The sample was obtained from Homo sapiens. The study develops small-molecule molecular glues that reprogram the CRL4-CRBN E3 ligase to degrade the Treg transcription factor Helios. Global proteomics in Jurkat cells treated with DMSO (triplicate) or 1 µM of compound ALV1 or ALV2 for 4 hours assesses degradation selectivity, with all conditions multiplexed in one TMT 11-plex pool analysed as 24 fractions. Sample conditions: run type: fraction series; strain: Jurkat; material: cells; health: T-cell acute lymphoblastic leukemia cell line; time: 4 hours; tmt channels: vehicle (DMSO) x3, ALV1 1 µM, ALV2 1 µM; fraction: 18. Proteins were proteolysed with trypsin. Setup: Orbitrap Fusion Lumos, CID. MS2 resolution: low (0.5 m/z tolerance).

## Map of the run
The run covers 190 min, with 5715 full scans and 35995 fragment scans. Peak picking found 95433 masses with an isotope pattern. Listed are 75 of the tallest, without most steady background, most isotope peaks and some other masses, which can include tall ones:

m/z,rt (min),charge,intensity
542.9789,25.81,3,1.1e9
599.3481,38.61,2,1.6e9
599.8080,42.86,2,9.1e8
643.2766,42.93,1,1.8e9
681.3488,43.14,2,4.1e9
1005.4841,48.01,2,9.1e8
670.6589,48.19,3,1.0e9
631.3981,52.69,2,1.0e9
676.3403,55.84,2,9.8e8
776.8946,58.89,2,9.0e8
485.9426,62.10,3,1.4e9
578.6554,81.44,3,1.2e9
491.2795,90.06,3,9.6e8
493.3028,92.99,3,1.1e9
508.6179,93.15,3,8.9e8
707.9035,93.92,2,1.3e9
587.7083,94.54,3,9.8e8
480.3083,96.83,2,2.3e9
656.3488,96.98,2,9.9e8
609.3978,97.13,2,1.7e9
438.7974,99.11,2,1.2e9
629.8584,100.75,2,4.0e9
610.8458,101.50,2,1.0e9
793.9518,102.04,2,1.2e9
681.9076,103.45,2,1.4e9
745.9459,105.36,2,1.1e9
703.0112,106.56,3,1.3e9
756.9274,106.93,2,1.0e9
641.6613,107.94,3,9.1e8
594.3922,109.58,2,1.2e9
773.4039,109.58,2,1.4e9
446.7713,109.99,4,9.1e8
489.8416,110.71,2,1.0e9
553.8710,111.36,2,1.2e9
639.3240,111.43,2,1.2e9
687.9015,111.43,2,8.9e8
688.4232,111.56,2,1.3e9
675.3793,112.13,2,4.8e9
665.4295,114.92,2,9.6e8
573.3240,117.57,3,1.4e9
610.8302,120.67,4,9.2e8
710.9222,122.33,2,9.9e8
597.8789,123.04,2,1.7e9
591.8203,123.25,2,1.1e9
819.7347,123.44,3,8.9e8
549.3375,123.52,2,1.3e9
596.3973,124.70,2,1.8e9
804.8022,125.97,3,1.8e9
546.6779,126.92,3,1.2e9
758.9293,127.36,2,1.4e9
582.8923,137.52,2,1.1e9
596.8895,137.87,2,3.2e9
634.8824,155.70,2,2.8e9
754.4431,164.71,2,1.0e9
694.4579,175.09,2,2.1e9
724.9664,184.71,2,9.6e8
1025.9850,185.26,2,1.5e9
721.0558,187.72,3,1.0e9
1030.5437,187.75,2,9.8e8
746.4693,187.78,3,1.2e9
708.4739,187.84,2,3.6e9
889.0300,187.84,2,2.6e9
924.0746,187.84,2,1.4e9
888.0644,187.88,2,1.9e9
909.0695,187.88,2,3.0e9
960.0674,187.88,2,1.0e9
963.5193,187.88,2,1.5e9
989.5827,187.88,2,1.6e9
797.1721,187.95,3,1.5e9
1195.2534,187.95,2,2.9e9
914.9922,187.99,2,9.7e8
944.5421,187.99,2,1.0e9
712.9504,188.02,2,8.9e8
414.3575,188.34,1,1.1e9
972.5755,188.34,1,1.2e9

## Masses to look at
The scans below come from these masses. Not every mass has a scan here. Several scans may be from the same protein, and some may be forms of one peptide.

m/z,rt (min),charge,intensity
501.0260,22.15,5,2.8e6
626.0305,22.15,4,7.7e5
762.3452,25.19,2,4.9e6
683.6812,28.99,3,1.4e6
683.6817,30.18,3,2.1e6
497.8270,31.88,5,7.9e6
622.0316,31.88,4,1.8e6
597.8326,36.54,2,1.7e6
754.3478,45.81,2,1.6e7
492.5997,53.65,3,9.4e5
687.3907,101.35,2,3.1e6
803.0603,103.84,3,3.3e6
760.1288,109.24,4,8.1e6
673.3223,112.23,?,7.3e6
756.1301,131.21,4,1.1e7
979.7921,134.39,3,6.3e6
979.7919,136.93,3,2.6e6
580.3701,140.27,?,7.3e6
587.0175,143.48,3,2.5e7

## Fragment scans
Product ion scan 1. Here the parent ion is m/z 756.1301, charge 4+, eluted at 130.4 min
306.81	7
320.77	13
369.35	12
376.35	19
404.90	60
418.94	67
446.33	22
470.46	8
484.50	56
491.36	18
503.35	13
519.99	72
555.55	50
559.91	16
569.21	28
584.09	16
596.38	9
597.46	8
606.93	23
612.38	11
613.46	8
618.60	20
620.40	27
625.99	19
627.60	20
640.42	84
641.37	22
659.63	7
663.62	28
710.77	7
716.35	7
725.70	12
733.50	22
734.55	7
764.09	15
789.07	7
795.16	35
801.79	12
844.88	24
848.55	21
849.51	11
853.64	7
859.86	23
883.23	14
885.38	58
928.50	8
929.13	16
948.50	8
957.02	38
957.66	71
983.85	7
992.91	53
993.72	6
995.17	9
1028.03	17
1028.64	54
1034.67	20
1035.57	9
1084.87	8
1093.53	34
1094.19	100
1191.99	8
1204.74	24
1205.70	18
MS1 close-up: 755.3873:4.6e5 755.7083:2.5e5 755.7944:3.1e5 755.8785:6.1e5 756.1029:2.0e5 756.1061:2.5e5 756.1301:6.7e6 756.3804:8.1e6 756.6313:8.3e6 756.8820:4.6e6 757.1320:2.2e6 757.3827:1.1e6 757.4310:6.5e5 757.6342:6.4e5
Peptide: [TMT6plex]-TDGHPVMAAGSPC[Carbamidomethyl]GHIGLWDLEDK[TMT6plex]
Confidence: very high
Source protein: WD repeat-containing protein 36 (WDR36, Q8NI36)
Ions assigned:
b4: 640.42
b8^2+: 519.99
b6^2+: 418.94
y13^2+: 885.38
b7^2+: 484.50
y16^2+: 992.91
b9^2+: 555.55
y15^2+: 957.02
y20^3+: 795.16
y18^2+: 1093.53
b18^3+: 663.62
b15^3+: 569.21
y3: 620.40
y8: 1204.74
b16^3+: 606.93
b2: 446.33
y4: 733.50
b4 13C: 641.37
y5: 848.55
b11^2+: 627.60
y6: 1034.67
y1: 376.35
b17^3+: 625.99
y8 13C: 1205.70
y2: 491.36
y17^2+: 1028.03
b10^2+: 584.09
b20^3+: 764.09
b3: 503.35
b4^2+: 320.77
b21^3+: 801.79
b5^2+: 369.35
b19^3+: 725.70
a4: 612.38
y5 13C: 849.51
y6 13C: 1035.57
y20^2+: 1191.99
y14^2+: 928.50
y4 13C: 734.55
y9^2+: 659.63

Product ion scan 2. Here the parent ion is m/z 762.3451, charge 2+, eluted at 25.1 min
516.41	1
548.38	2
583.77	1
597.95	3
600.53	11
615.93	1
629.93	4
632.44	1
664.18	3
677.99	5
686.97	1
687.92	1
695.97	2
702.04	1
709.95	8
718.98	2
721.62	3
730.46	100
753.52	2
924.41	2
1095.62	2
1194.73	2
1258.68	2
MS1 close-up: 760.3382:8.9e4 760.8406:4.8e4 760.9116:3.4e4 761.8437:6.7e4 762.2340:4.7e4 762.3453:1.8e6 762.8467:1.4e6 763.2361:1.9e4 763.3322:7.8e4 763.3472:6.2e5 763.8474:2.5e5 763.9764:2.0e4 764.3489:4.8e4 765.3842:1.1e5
Peptide: [TMT6plex]-RVDGM[Oxidation]QYYC[Carbamidomethyl]S
Confidence: high
Source protein: Putative E3 ubiquitin-protein ligase UBR7 (UBR7, Q8N806)
Ions assigned:
b3: 600.53
b9^2+: 709.95
b8^2+: 629.93
parent-H2O^2+: 753.52
b8: 1258.68
b7: 1095.62

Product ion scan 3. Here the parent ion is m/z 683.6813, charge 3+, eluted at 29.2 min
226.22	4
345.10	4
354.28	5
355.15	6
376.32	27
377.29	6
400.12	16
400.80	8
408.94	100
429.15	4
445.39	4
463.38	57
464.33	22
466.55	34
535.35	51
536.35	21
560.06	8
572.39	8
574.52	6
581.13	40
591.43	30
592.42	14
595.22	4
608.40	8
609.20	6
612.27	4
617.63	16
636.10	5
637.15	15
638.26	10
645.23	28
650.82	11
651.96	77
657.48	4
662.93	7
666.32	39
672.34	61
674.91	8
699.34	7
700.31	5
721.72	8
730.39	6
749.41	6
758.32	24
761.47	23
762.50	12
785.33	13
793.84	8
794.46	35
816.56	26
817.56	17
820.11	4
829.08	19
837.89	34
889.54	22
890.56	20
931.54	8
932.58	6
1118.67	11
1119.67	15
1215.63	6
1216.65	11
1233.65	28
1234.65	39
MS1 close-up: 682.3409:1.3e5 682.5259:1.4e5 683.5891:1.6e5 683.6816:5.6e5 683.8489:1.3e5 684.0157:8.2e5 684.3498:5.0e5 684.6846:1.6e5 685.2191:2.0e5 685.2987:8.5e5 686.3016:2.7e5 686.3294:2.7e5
Peptide: [TMT6plex]-YAAPEQNN[Deamidated]DPQQSK[TMT6plex]
Confidence: low
Runners-up: [TMT6plex]-YAAPEQN[Deamidated]NDPQQSK[TMT6plex] [very low]; [TMT6plex]-YAAPEQ[Deamidated]NNDPQQSK[TMT6plex] [very low]
The doubt is over which residue is modified.
Source protein: WD repeat-containing protein 36 (WDR36, Q8NI36)
Ions assigned (best match):
y5^2+: 408.94
y2: 463.38
b3: 535.35
y8^2+: 581.13
y6^2+: 466.55
y3: 591.43
y9^2+: 645.23
b9: 1233.65
y1: 376.32
y5: 816.56
y11^2+: 758.32
b5: 761.47
b6: 889.54
b3 13C: 536.35
y13^2+: 829.08
y5 13C: 817.56
b9^2+: 617.63
y3 13C: 592.42
b5 13C: 762.50
b8: 1118.67
b9-H2O^2+: 608.40
y6: 931.54
b8^2+: 560.06
b9-H2O: 1215.63
y1 13C: 377.29
y13-H2O^2+: 820.11
y2-H2O: 445.39

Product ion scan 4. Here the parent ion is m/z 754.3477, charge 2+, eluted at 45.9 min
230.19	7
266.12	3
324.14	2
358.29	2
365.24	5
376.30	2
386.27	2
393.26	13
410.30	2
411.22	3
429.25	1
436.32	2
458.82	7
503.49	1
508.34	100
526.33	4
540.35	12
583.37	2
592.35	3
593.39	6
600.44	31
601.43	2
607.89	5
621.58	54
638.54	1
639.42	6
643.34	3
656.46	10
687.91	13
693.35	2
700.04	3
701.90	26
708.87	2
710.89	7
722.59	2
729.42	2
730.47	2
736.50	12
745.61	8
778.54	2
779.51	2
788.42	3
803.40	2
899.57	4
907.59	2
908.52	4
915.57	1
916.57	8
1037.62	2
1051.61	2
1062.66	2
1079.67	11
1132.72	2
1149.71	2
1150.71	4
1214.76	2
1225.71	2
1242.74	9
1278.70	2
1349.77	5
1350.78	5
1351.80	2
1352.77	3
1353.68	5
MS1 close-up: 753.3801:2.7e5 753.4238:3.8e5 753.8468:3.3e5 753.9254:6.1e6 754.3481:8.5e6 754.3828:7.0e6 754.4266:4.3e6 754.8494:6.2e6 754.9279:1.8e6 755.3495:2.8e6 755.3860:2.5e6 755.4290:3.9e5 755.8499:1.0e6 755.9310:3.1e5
Relative to scan 2, the neutral mass is about 15.99 Da lighter. The peaks in common include scan 2's b3. Moved by the same mass, divided by the ion's charge: scan 2's b7 to 1079.67, b8 to 1242.74, b9^2+ to 701.90.
Peptide: [TMT6plex]-RVDGMQYYC[Carbamidomethyl]S
Confidence: very high
Source protein: Putative E3 ubiquitin-protein ligase UBR7 (UBR7, Q8N806)
Ions assigned:
b3: 600.44
b9^2+: 701.90
b7^2+: 540.35
b7: 1079.67
b8: 1242.74
parent-H2O^2+: 745.61
b6: 916.57
b6^2+: 458.82
b4-H2O: 639.42
y7: 908.52
b6-NH3: 899.57
y4: 592.35
y3-H2O: 411.22
y2: 266.12
b5: 788.42
b8-NH3: 1225.71
a7: 1051.61
a8: 1214.76
b7-NH3: 1062.66
b3 13C: 601.43
y3: 429.25

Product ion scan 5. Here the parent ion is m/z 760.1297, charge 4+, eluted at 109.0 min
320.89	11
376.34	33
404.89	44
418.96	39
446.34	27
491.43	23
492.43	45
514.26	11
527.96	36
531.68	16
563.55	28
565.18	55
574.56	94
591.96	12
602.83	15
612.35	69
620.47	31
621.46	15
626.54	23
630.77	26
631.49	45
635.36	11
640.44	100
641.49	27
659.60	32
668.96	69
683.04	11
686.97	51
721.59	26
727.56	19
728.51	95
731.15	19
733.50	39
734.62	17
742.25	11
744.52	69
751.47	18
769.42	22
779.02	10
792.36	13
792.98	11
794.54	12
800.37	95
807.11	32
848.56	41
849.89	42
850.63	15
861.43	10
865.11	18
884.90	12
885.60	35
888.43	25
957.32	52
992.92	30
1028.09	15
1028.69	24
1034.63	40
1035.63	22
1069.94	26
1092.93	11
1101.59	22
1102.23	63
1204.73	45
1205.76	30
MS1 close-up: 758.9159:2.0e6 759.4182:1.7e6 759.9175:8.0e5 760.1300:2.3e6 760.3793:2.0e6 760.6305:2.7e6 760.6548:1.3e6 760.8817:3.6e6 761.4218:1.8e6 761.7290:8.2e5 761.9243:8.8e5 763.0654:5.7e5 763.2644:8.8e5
Compared with scan 1, this peptide measures about 16.00 Da heavier. The peaks in common include that scan's y5, y6, y8, y9^2+, y13^2+, y15^2+, y16^2+ and y17^2+. Shifted by that mass, divided by the ion's charge: that scan's b7^2+ to 492.43, b8^2+ to 527.96, b9^2+ to 563.55, b10^2+ to 591.96, b11^2+ to 635.36.
Peptide: [TMT6plex]-TDGHPVM[Oxidation]AAGSPC[Carbamidomethyl]GHIGLWDLEDK[TMT6plex]
Confidence: very high
Source protein: WD repeat-containing protein 36 (WDR36, Q8NI36)
Ions assigned:
b4: 640.44
y20^3+: 800.37
y7^2+ or b15^3+: 574.56
b18^3+: 668.96
y15^2+: 957.32
y8: 1204.73
b7^2+: 492.43
b22^3+: 849.89
y5: 848.56
y6: 1034.63
y4: 733.50
b6^2+: 418.96
b8^2+: 527.96
y1: 376.34
b21^3+: 807.11
y9^2+: 659.60
y3: 620.47
y8 13C: 1205.76
y16^2+: 992.92
b9^2+: 563.55
b4 13C: 641.49
b2: 446.34
b23^3+: 888.43
y2: 491.43
b20^3+: 769.42
y6 13C: 1035.63
y18^2+: 1101.59
y22^3+: 865.11
y4 13C: 734.62
y17^2+: 1028.09
y3 13C: 621.46
b14^2+: 792.36
y13^2+: 884.90
b10^2+: 591.96
b11^2+: 635.36
b4^2+: 320.89

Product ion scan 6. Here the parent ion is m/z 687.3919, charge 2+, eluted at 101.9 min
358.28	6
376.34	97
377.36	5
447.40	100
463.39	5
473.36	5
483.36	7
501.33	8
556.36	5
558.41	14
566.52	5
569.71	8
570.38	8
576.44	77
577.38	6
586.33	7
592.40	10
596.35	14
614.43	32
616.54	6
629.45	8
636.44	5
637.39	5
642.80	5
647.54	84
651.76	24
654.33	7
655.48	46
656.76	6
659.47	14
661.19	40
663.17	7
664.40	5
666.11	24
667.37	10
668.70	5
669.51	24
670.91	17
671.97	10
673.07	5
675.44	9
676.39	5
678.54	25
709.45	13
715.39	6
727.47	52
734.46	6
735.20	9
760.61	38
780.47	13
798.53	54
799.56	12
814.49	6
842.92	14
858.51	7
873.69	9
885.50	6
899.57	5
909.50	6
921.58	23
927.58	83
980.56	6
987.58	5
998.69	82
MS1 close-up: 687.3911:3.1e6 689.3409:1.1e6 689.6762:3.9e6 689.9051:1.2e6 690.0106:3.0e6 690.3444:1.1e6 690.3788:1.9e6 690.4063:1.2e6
Peptide: EIEELLAEAK[TMT6plex]
Confidence: very high
Source protein: BTB/POZ domain-containing adapter for CUL3-mediated RhoA degradation protein 3 (KCTD10, Q9H3F6)
Ions assigned:
y2: 447.40
y1: 376.34
y4: 647.54
b8: 927.58
b9: 998.69
y3: 576.44
b7: 798.53
b6: 727.47
y5: 760.61
b5: 614.43
parent-H2O^2+: 678.54
y3-H2O: 558.41
b5-H2O: 596.35
b6-H2O: 709.45
b7-H2O: 780.47
b7 13C: 799.56
y6: 873.69
b4: 501.33
y4-H2O: 629.45
b4-H2O: 483.36
b8-H2O: 909.50
b9-H2O: 980.56
y3 13C: 577.38
y1-H2O: 358.28
y8^2+: 566.52
a8: 899.57
y1 13C: 377.36
a4: 473.36

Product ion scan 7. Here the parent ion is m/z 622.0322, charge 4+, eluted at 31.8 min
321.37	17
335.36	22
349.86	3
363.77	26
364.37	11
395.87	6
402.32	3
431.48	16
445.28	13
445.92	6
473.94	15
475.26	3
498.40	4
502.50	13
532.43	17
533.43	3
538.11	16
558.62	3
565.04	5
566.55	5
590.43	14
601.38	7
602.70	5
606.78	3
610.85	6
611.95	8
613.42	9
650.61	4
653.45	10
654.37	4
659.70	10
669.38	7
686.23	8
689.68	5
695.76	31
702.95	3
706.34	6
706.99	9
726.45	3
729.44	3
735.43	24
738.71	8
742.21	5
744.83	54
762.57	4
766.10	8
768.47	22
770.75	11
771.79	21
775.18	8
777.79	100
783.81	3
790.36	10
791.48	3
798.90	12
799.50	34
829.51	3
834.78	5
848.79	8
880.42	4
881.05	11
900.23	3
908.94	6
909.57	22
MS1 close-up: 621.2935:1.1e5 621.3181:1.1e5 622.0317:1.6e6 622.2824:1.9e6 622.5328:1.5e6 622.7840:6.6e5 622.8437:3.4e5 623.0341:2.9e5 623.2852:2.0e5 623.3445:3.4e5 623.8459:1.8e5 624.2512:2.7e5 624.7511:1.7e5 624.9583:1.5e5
Peptide: [TMT6plex]-GMGGHGYGGAGDASSGFHGGHFVH
Confidence: very high
Source protein: Heterogeneous nuclear ribonucleoprotein H3 (HNRNPH3, P31942)
Ions assigned:
b23^3+: 777.79
b22^3+: 744.83
b21^3+: 695.76
b6^2+: 363.77
b5^2+: 335.36
b4: 532.43
b10^2+: 538.11
b8^2+: 473.94
b9^2+: 502.50
b7^2+: 445.28
y17^2+: 798.90
y16^2+: 770.75
y7: 790.36
y6: 653.45
b13^2+: 659.70
b16-H2O^2+: 766.10
b16^2+: 775.18
b5: 669.38
y6 13C: 654.37
b4 13C: 533.43
b14^2+: 702.95
b3: 475.26
y3: 402.32
b6: 726.45
y7 13C: 791.48

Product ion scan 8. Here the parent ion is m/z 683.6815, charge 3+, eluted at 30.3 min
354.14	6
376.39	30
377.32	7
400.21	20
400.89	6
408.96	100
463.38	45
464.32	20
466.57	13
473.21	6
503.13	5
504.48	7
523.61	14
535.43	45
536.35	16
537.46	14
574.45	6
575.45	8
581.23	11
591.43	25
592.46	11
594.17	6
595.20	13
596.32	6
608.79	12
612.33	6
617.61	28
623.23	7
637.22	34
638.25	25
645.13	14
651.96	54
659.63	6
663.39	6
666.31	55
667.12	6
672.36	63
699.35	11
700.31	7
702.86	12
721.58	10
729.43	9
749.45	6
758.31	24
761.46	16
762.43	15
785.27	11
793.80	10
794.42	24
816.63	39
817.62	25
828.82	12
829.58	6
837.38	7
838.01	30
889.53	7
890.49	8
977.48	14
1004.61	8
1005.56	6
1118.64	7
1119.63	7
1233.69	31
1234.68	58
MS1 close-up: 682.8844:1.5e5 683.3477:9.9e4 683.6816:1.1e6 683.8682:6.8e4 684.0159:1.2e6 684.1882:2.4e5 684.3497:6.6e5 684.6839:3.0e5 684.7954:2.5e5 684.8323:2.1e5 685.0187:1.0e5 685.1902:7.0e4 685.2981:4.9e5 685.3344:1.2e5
Peptide: [TMT6plex]-YAAPEQN[Deamidated]NDPQQSK[TMT6plex]
Confidence: moderate
Runners-up: [TMT6plex]-YAAPEQ[Deamidated]NNDPQQSK[TMT6plex] [very low]; [TMT6plex]-YAAPEQNN[Deamidated]DPQQSK[TMT6plex] [very low]
The doubt is over which residue is modified.
Source protein: WD repeat-containing protein 36 (WDR36, Q8NI36)
Ions assigned (best match):
y5^2+: 408.96
b10^2+: 666.31
y2: 463.38
b3: 535.43
y5: 816.63
b9: 1233.69
y1: 376.39
b9^2+: 617.61
y3: 591.43
y5 13C: 817.62
y11^2+: 758.31
b5: 761.46
b3 13C: 536.35
y9^2+: 645.13
y7^2+: 523.61
y6^2+: 466.57
y8^2+: 581.23
y3 13C: 592.46
y12^2+ or b12^2+: 793.80
b7: 1004.61
b8: 1118.64
y1 13C: 377.32
b13^2+: 837.38
b6: 889.53
b7 13C: 1005.56
y3-NH3: 574.45

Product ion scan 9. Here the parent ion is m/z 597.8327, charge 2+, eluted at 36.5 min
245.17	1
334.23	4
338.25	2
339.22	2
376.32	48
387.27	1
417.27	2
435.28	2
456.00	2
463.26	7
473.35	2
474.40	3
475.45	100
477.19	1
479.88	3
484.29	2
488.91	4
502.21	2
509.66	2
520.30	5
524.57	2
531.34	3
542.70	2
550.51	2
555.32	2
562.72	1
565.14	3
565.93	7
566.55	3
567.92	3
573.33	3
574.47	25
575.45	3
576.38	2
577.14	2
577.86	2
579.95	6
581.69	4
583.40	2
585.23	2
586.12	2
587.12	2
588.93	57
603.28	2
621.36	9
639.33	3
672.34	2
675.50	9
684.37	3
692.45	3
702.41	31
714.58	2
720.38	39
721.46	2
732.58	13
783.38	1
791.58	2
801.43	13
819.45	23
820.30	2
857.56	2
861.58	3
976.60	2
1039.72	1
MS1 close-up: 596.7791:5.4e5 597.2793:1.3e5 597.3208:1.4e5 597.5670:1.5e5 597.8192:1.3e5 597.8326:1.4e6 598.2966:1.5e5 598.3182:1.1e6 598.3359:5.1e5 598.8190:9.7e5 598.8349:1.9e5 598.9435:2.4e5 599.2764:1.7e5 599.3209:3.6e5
Peptide: FADEGTVVK[TMT6plex]
Confidence: very high
Source protein: Putative E3 ubiquitin-protein ligase UBR7 (UBR7, Q8N806)
Ions assigned:
y2: 475.45
parent-H2O^2+: 588.93
y1: 376.32
b7: 720.38
b7-H2O: 702.41
y3: 574.47
b8: 819.45
y5: 732.58
b8-H2O: 801.43
y4: 675.50
b6: 621.36
b4: 463.26
b5: 520.30
y7^2+: 488.91
b3: 334.23
a7: 692.45
y7-H2O^2+: 479.88
y6: 861.58
y3 13C: 575.45
b6-H2O: 603.28
b5-H2O: 502.21
b8 13C: 820.30
b7 13C: 721.46

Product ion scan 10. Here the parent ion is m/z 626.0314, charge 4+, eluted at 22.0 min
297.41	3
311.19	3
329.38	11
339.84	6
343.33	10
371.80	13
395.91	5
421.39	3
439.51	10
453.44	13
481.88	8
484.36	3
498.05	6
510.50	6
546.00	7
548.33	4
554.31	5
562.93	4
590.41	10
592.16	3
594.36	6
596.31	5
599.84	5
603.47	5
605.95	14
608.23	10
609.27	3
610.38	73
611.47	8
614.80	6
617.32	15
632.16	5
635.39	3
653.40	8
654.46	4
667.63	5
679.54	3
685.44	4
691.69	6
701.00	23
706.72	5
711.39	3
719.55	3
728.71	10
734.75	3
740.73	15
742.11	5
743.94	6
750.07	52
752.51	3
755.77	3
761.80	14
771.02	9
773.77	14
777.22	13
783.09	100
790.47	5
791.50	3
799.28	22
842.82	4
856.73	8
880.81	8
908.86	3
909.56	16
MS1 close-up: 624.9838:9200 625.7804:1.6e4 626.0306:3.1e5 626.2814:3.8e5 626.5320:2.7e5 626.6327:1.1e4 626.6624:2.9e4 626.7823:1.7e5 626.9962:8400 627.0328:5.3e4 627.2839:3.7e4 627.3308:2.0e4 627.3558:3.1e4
Against scan 7, this peptide measures about 16.00 Da heavier. Shared peaks include scan 7's y6, y7 and y17^2+. Moved by the same mass, divided by the ion's charge: that scan's b4 to 548.33, b5 to 685.44, b5^2+ to 343.33, b6^2+ to 371.80, b7^2+ to 453.44.
Peptide: [TMT6plex]-GM[Oxidation]GGHGYGGAGDASSGFHGGHFVH
Confidence: very high
Source protein: Heterogeneous nuclear ribonucleoprotein H3 (HNRNPH3, P31942)
Ions assigned:
b16^2+: 783.09
b22^3+: 750.07
b21^3+: 701.00
y17^2+: 799.28
b18^3+: 617.32
b16-H2O^2+: 773.77
b6^2+: 371.80
b7^2+: 453.44
b5^2+: 343.33
b8^2+: 481.88
y6: 653.40
y7: 790.47
y5: 596.31
y6 13C: 654.46
b4: 548.33
b5: 685.44
y7 13C: 791.50

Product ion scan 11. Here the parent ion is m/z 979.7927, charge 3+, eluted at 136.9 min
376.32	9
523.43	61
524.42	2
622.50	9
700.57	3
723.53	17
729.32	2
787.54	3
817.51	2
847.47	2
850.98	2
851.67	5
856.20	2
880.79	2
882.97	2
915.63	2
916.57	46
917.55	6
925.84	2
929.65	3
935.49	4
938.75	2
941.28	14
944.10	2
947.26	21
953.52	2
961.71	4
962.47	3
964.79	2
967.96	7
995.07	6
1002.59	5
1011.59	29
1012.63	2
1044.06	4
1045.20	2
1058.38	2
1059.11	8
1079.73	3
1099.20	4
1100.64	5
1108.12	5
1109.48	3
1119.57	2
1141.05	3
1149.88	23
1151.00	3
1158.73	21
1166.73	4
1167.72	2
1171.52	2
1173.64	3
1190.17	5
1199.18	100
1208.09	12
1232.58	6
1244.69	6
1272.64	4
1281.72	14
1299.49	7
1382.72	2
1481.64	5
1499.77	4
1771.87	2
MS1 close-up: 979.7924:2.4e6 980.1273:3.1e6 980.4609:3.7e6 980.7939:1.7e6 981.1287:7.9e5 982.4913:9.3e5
Peptide: [TMT6plex]-VEQNSEPC[Carbamidomethyl]AGS[Phospho]SSESDLQTVFK[TMT6plex]
Confidence: low
Runners-up: [TMT6plex]-VEQNSEPC[Carbamidomethyl]AGSS[Phospho]SESDLQTVFK[TMT6plex] [low]
The doubt is over which residue is modified.
Source protein: Putative E3 ubiquitin-protein ligase UBR7 (UBR7, Q8N806)
Ions assigned (best match):
b20-H2O^2+: 1199.18
y2: 523.43
b6: 916.57
y16^2+: 1011.59
parent-H3PO4^3+: 947.26
b19^2+: 1158.73
y4: 723.53
b21^2+: 1281.72
b20^2+: 1208.09
y3: 622.50
y1: 376.32
b18-H3PO4^2+: 1059.11
b6 13C: 917.55
b17-H3PO4^2+: 995.07
b9: 1244.69
y5: 851.67
y16-H2O^2+: 1002.59
b18^2+: 1108.12
y8: 1166.73
b18-H2O^2+: 1099.20
b17^2+: 1044.06
b21-H2O^2+: 1272.64
b5: 787.54
y7: 1079.73
b19-H3PO4^2+: 1109.48
b8: 1173.64
b4: 700.57
b14: 1771.87
y2 13C: 524.42
y8 13C: 1167.72

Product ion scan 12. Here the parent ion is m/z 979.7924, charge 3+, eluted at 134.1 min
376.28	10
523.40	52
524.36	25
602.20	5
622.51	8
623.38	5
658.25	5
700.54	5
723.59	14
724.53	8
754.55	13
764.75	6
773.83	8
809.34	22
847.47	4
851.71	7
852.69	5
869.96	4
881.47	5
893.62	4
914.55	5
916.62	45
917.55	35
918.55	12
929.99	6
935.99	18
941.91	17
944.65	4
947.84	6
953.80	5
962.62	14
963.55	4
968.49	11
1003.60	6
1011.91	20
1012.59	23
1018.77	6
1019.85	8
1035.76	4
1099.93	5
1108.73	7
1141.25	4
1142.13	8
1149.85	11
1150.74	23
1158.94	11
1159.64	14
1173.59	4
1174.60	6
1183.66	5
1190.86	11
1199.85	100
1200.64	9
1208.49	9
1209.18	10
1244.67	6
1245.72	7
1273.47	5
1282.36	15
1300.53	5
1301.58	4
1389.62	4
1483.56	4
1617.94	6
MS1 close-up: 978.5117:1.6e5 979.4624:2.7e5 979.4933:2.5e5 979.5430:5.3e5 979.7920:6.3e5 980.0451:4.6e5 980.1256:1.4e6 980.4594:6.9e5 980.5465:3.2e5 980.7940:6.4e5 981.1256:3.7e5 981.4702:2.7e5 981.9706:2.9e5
Peptide: [TMT6plex]-VEQNSEPC[Carbamidomethyl]AGSSSES[Phospho]DLQTVFK[TMT6plex]
Confidence: very low
Runners-up: [TMT6plex]-VEQNSEPC[Carbamidomethyl]AGS[Phospho]SSESDLQTVFK[TMT6plex] [very low]; [TMT6plex]-VEQNSEPC[Carbamidomethyl]AGSSS[Phospho]ESDLQTVFK[TMT6plex] [very low]; [TMT6plex]-VEQNSEPC[Carbamidomethyl]AGSS[Phospho]SESDLQTVFK[TMT6plex] [very low]
The doubt is over which residue is modified.
Source protein: Putative E3 ubiquitin-protein ligase UBR7 (UBR7, Q8N806)
Ions assigned (best match):
y2: 523.40
b6: 916.62
y16^2+: 1011.91
y16-H3PO4^2+: 962.62
y4: 723.59
b19-H2O^2+: 1149.85
b19^2+ or b20-H3PO4^2+: 1158.94
y1: 376.28
b20^2+: 1208.49
y3: 622.51
y4 13C: 724.53
y5: 851.71
b9: 1244.67
b15^2+: 929.99
b4: 700.54
y13^2+: 847.47
b8: 1173.59

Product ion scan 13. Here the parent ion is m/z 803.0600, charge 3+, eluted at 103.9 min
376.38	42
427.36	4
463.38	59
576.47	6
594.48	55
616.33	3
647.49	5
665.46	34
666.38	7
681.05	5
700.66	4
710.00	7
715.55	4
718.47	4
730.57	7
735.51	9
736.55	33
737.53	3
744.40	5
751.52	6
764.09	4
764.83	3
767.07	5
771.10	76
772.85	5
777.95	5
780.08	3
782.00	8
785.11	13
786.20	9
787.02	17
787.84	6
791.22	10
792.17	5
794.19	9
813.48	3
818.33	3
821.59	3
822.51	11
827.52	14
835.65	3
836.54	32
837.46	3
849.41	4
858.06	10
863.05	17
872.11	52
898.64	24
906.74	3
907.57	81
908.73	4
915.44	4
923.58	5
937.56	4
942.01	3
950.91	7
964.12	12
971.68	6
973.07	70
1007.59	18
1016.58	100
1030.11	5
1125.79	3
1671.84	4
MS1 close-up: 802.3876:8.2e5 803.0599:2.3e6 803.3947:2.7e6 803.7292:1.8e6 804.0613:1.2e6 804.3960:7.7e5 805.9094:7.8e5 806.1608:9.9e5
Peptide: ATGEADVEFVTHEDAVAAMSK[TMT6plex]
Confidence: high
Source protein: Heterogeneous nuclear ribonucleoprotein H3 (HNRNPH3, P31942)
Ions assigned:
b20^2+: 1016.58
b18^2+: 907.57
b19^2+: 973.07
y2: 463.38
y3: 594.48
b17^2+: 872.11
y1: 376.38
y4: 665.46
y5: 736.55
b16^2+: 836.54
b18-H2O^2+: 898.64
b20-H2O^2+: 1007.59
b15^2+: 787.02
b17-H2O^2+: 863.05
b16-H2O^2+: 827.52
b19-H2O^2+: 964.12
y12-H2O^2+: 735.51
y4 13C: 666.38
b14^2+: 751.52
y3-H2O: 576.47
b15-H2O^2+: 777.95
y4-H2O: 647.49
y12^2+: 744.40
y5-H2O: 718.47
b16: 1671.84
y6: 835.65
y7: 906.74
y5 13C: 737.53

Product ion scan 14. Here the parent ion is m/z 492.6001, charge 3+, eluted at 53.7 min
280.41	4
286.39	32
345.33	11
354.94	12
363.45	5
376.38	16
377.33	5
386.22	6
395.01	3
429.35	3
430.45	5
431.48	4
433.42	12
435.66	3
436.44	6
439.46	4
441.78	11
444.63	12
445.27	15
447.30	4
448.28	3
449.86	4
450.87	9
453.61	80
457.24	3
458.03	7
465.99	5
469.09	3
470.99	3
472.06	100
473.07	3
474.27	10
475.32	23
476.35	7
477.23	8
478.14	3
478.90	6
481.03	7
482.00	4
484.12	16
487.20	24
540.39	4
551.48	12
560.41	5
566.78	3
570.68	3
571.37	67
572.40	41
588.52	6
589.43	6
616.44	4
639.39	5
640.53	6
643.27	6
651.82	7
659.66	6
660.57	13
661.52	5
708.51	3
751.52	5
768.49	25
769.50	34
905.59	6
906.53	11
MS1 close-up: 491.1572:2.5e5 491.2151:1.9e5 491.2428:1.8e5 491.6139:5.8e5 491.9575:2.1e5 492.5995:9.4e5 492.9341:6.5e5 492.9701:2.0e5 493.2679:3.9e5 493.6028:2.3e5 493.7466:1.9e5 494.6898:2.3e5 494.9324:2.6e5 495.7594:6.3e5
Peptide: [TMT6plex]-FYVEHPEVAR
Confidence: very high
Source protein: Probable ATP-dependent RNA helicase DDX17 (DDX17, Q92841)
Ions assigned:
b5^2+: 453.61
y5: 571.37
y5^2+: 286.39
b4: 768.49
y6^2+: 354.94
y3: 345.33
y4: 474.27
b5: 905.59
b3: 639.39
b2: 540.39
y6: 708.51

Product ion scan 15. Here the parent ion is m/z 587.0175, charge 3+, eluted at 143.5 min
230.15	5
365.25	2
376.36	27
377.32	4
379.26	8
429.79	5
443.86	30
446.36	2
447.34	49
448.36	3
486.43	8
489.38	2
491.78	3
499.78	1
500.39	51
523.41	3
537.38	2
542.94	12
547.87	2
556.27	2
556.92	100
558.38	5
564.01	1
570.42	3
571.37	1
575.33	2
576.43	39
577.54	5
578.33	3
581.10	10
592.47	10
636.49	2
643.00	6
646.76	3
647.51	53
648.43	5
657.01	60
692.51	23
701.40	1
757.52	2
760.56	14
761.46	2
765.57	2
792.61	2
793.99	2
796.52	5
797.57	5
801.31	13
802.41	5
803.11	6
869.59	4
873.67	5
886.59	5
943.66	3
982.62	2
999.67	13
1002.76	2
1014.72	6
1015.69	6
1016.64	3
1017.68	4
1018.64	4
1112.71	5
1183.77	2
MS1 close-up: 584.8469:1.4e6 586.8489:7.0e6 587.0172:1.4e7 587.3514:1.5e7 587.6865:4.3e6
Against scan 6, the neutral mass is about 385.26 Da heavier. The peaks in common include that scan's y1, y2, y3, y4, y5 and y6. Moved by the same mass: that scan's b4 to 886.59 (b5 here), b5 to 999.67 (b6 here), b6 to 1112.71 (b7 here), b7 to 1183.77 (b8 here).
Peptide: [TMT6plex]-REIEELLAEAK[TMT6plex]
Confidence: very high
Source protein: BTB/POZ domain-containing adapter for CUL3-mediated RhoA degradation protein 3 (KCTD10, Q9H3F6)
Ions assigned:
b7^2+: 556.92
b9^2+: 657.01
y4: 647.51
b6^2+: 500.39
y2: 447.34
y3: 576.43
b5^2+: 443.86
y1: 376.36
b10^2+: 692.51
y5: 760.56
b6: 999.67
b8^2+: 592.47
parent-H2O^3+: 581.10
b4^2+: 379.26
b7: 1112.71
y4 13C: 648.43
y3 13C: 577.54
y6: 873.67
b5: 886.59
y3-H2O: 558.38
y1 13C: 377.32
y2 13C: 448.36
b6-NH3: 982.62
b7-H2O^2+: 547.87
b8: 1183.77
b4: 757.52
y7: 1002.76
y5 13C: 761.46

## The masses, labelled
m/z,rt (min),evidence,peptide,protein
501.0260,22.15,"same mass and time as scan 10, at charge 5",[TMT6plex]-GM[Oxidation]GGHGYGGAGDASSGFHGGHFVH,HNRNPH3
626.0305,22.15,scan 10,[TMT6plex]-GM[Oxidation]GGHGYGGAGDASSGFHGGHFVH,HNRNPH3
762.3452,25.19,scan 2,[TMT6plex]-RVDGM[Oxidation]QYYC[Carbamidomethyl]S,UBR7
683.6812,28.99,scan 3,[TMT6plex]-YAAPEQNN[Deamidated]DPQQSK[TMT6plex] (site uncertain),WDR36
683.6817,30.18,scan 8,[TMT6plex]-YAAPEQN[Deamidated]NDPQQSK[TMT6plex] (site uncertain),WDR36
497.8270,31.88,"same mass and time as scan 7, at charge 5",[TMT6plex]-GMGGHGYGGAGDASSGFHGGHFVH,HNRNPH3
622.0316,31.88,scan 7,[TMT6plex]-GMGGHGYGGAGDASSGFHGGHFVH,HNRNPH3
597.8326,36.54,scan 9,FADEGTVVK[TMT6plex],UBR7
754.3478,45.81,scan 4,[TMT6plex]-RVDGMQYYC[Carbamidomethyl]S,UBR7
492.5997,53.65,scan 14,[TMT6plex]-FYVEHPEVAR,DDX17
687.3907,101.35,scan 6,EIEELLAEAK[TMT6plex],KCTD10
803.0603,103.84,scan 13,ATGEADVEFVTHEDAVAAMSK[TMT6plex],HNRNPH3
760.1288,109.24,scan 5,[TMT6plex]-TDGHPVM[Oxidation]AAGSPC[Carbamidomethyl]GHIGLWDLEDK[TMT6plex],WDR36
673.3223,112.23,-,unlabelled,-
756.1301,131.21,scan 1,[TMT6plex]-TDGHPVMAAGSPC[Carbamidomethyl]GHIGLWDLEDK[TMT6plex],WDR36
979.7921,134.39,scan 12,[TMT6plex]-VEQNSEPC[Carbamidomethyl]AGSSSES[Phospho]DLQTVFK[TMT6plex] (site uncertain),UBR7
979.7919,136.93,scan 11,[TMT6plex]-VEQNSEPC[Carbamidomethyl]AGS[Phospho]SSESDLQTVFK[TMT6plex] (site uncertain),UBR7
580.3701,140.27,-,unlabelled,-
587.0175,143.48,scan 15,[TMT6plex]-REIEELLAEAK[TMT6plex],KCTD10

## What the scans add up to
- Scans 1, 3, 5 and 8: 2 peptides of WD repeat-containing protein 36 (WDR36, Q8NI36). These scans cover residues 243-266 and 745-758 of its 895 residues.
- Scans 2, 4, 9, 11 and 12: 3 peptides of Putative E3 ubiquitin-protein ligase UBR7 (UBR7, Q8N806). These scans cover residues 253-274, 390-398 and 416-425 of its 425 residues.
- Scans 6 and 15: 2 peptides of BTB/POZ domain-containing adapter for CUL3-mediated RhoA degradation protein 3 (KCTD10, Q9H3F6). These scans cover residues 103-113 of its 313 residues.
- Scans 7, 10 and 13: 2 peptides of Heterogeneous nuclear ribonucleoprotein H3 (HNRNPH3, P31942). These scans cover residues 175-198 and 233-253 of its 346 residues.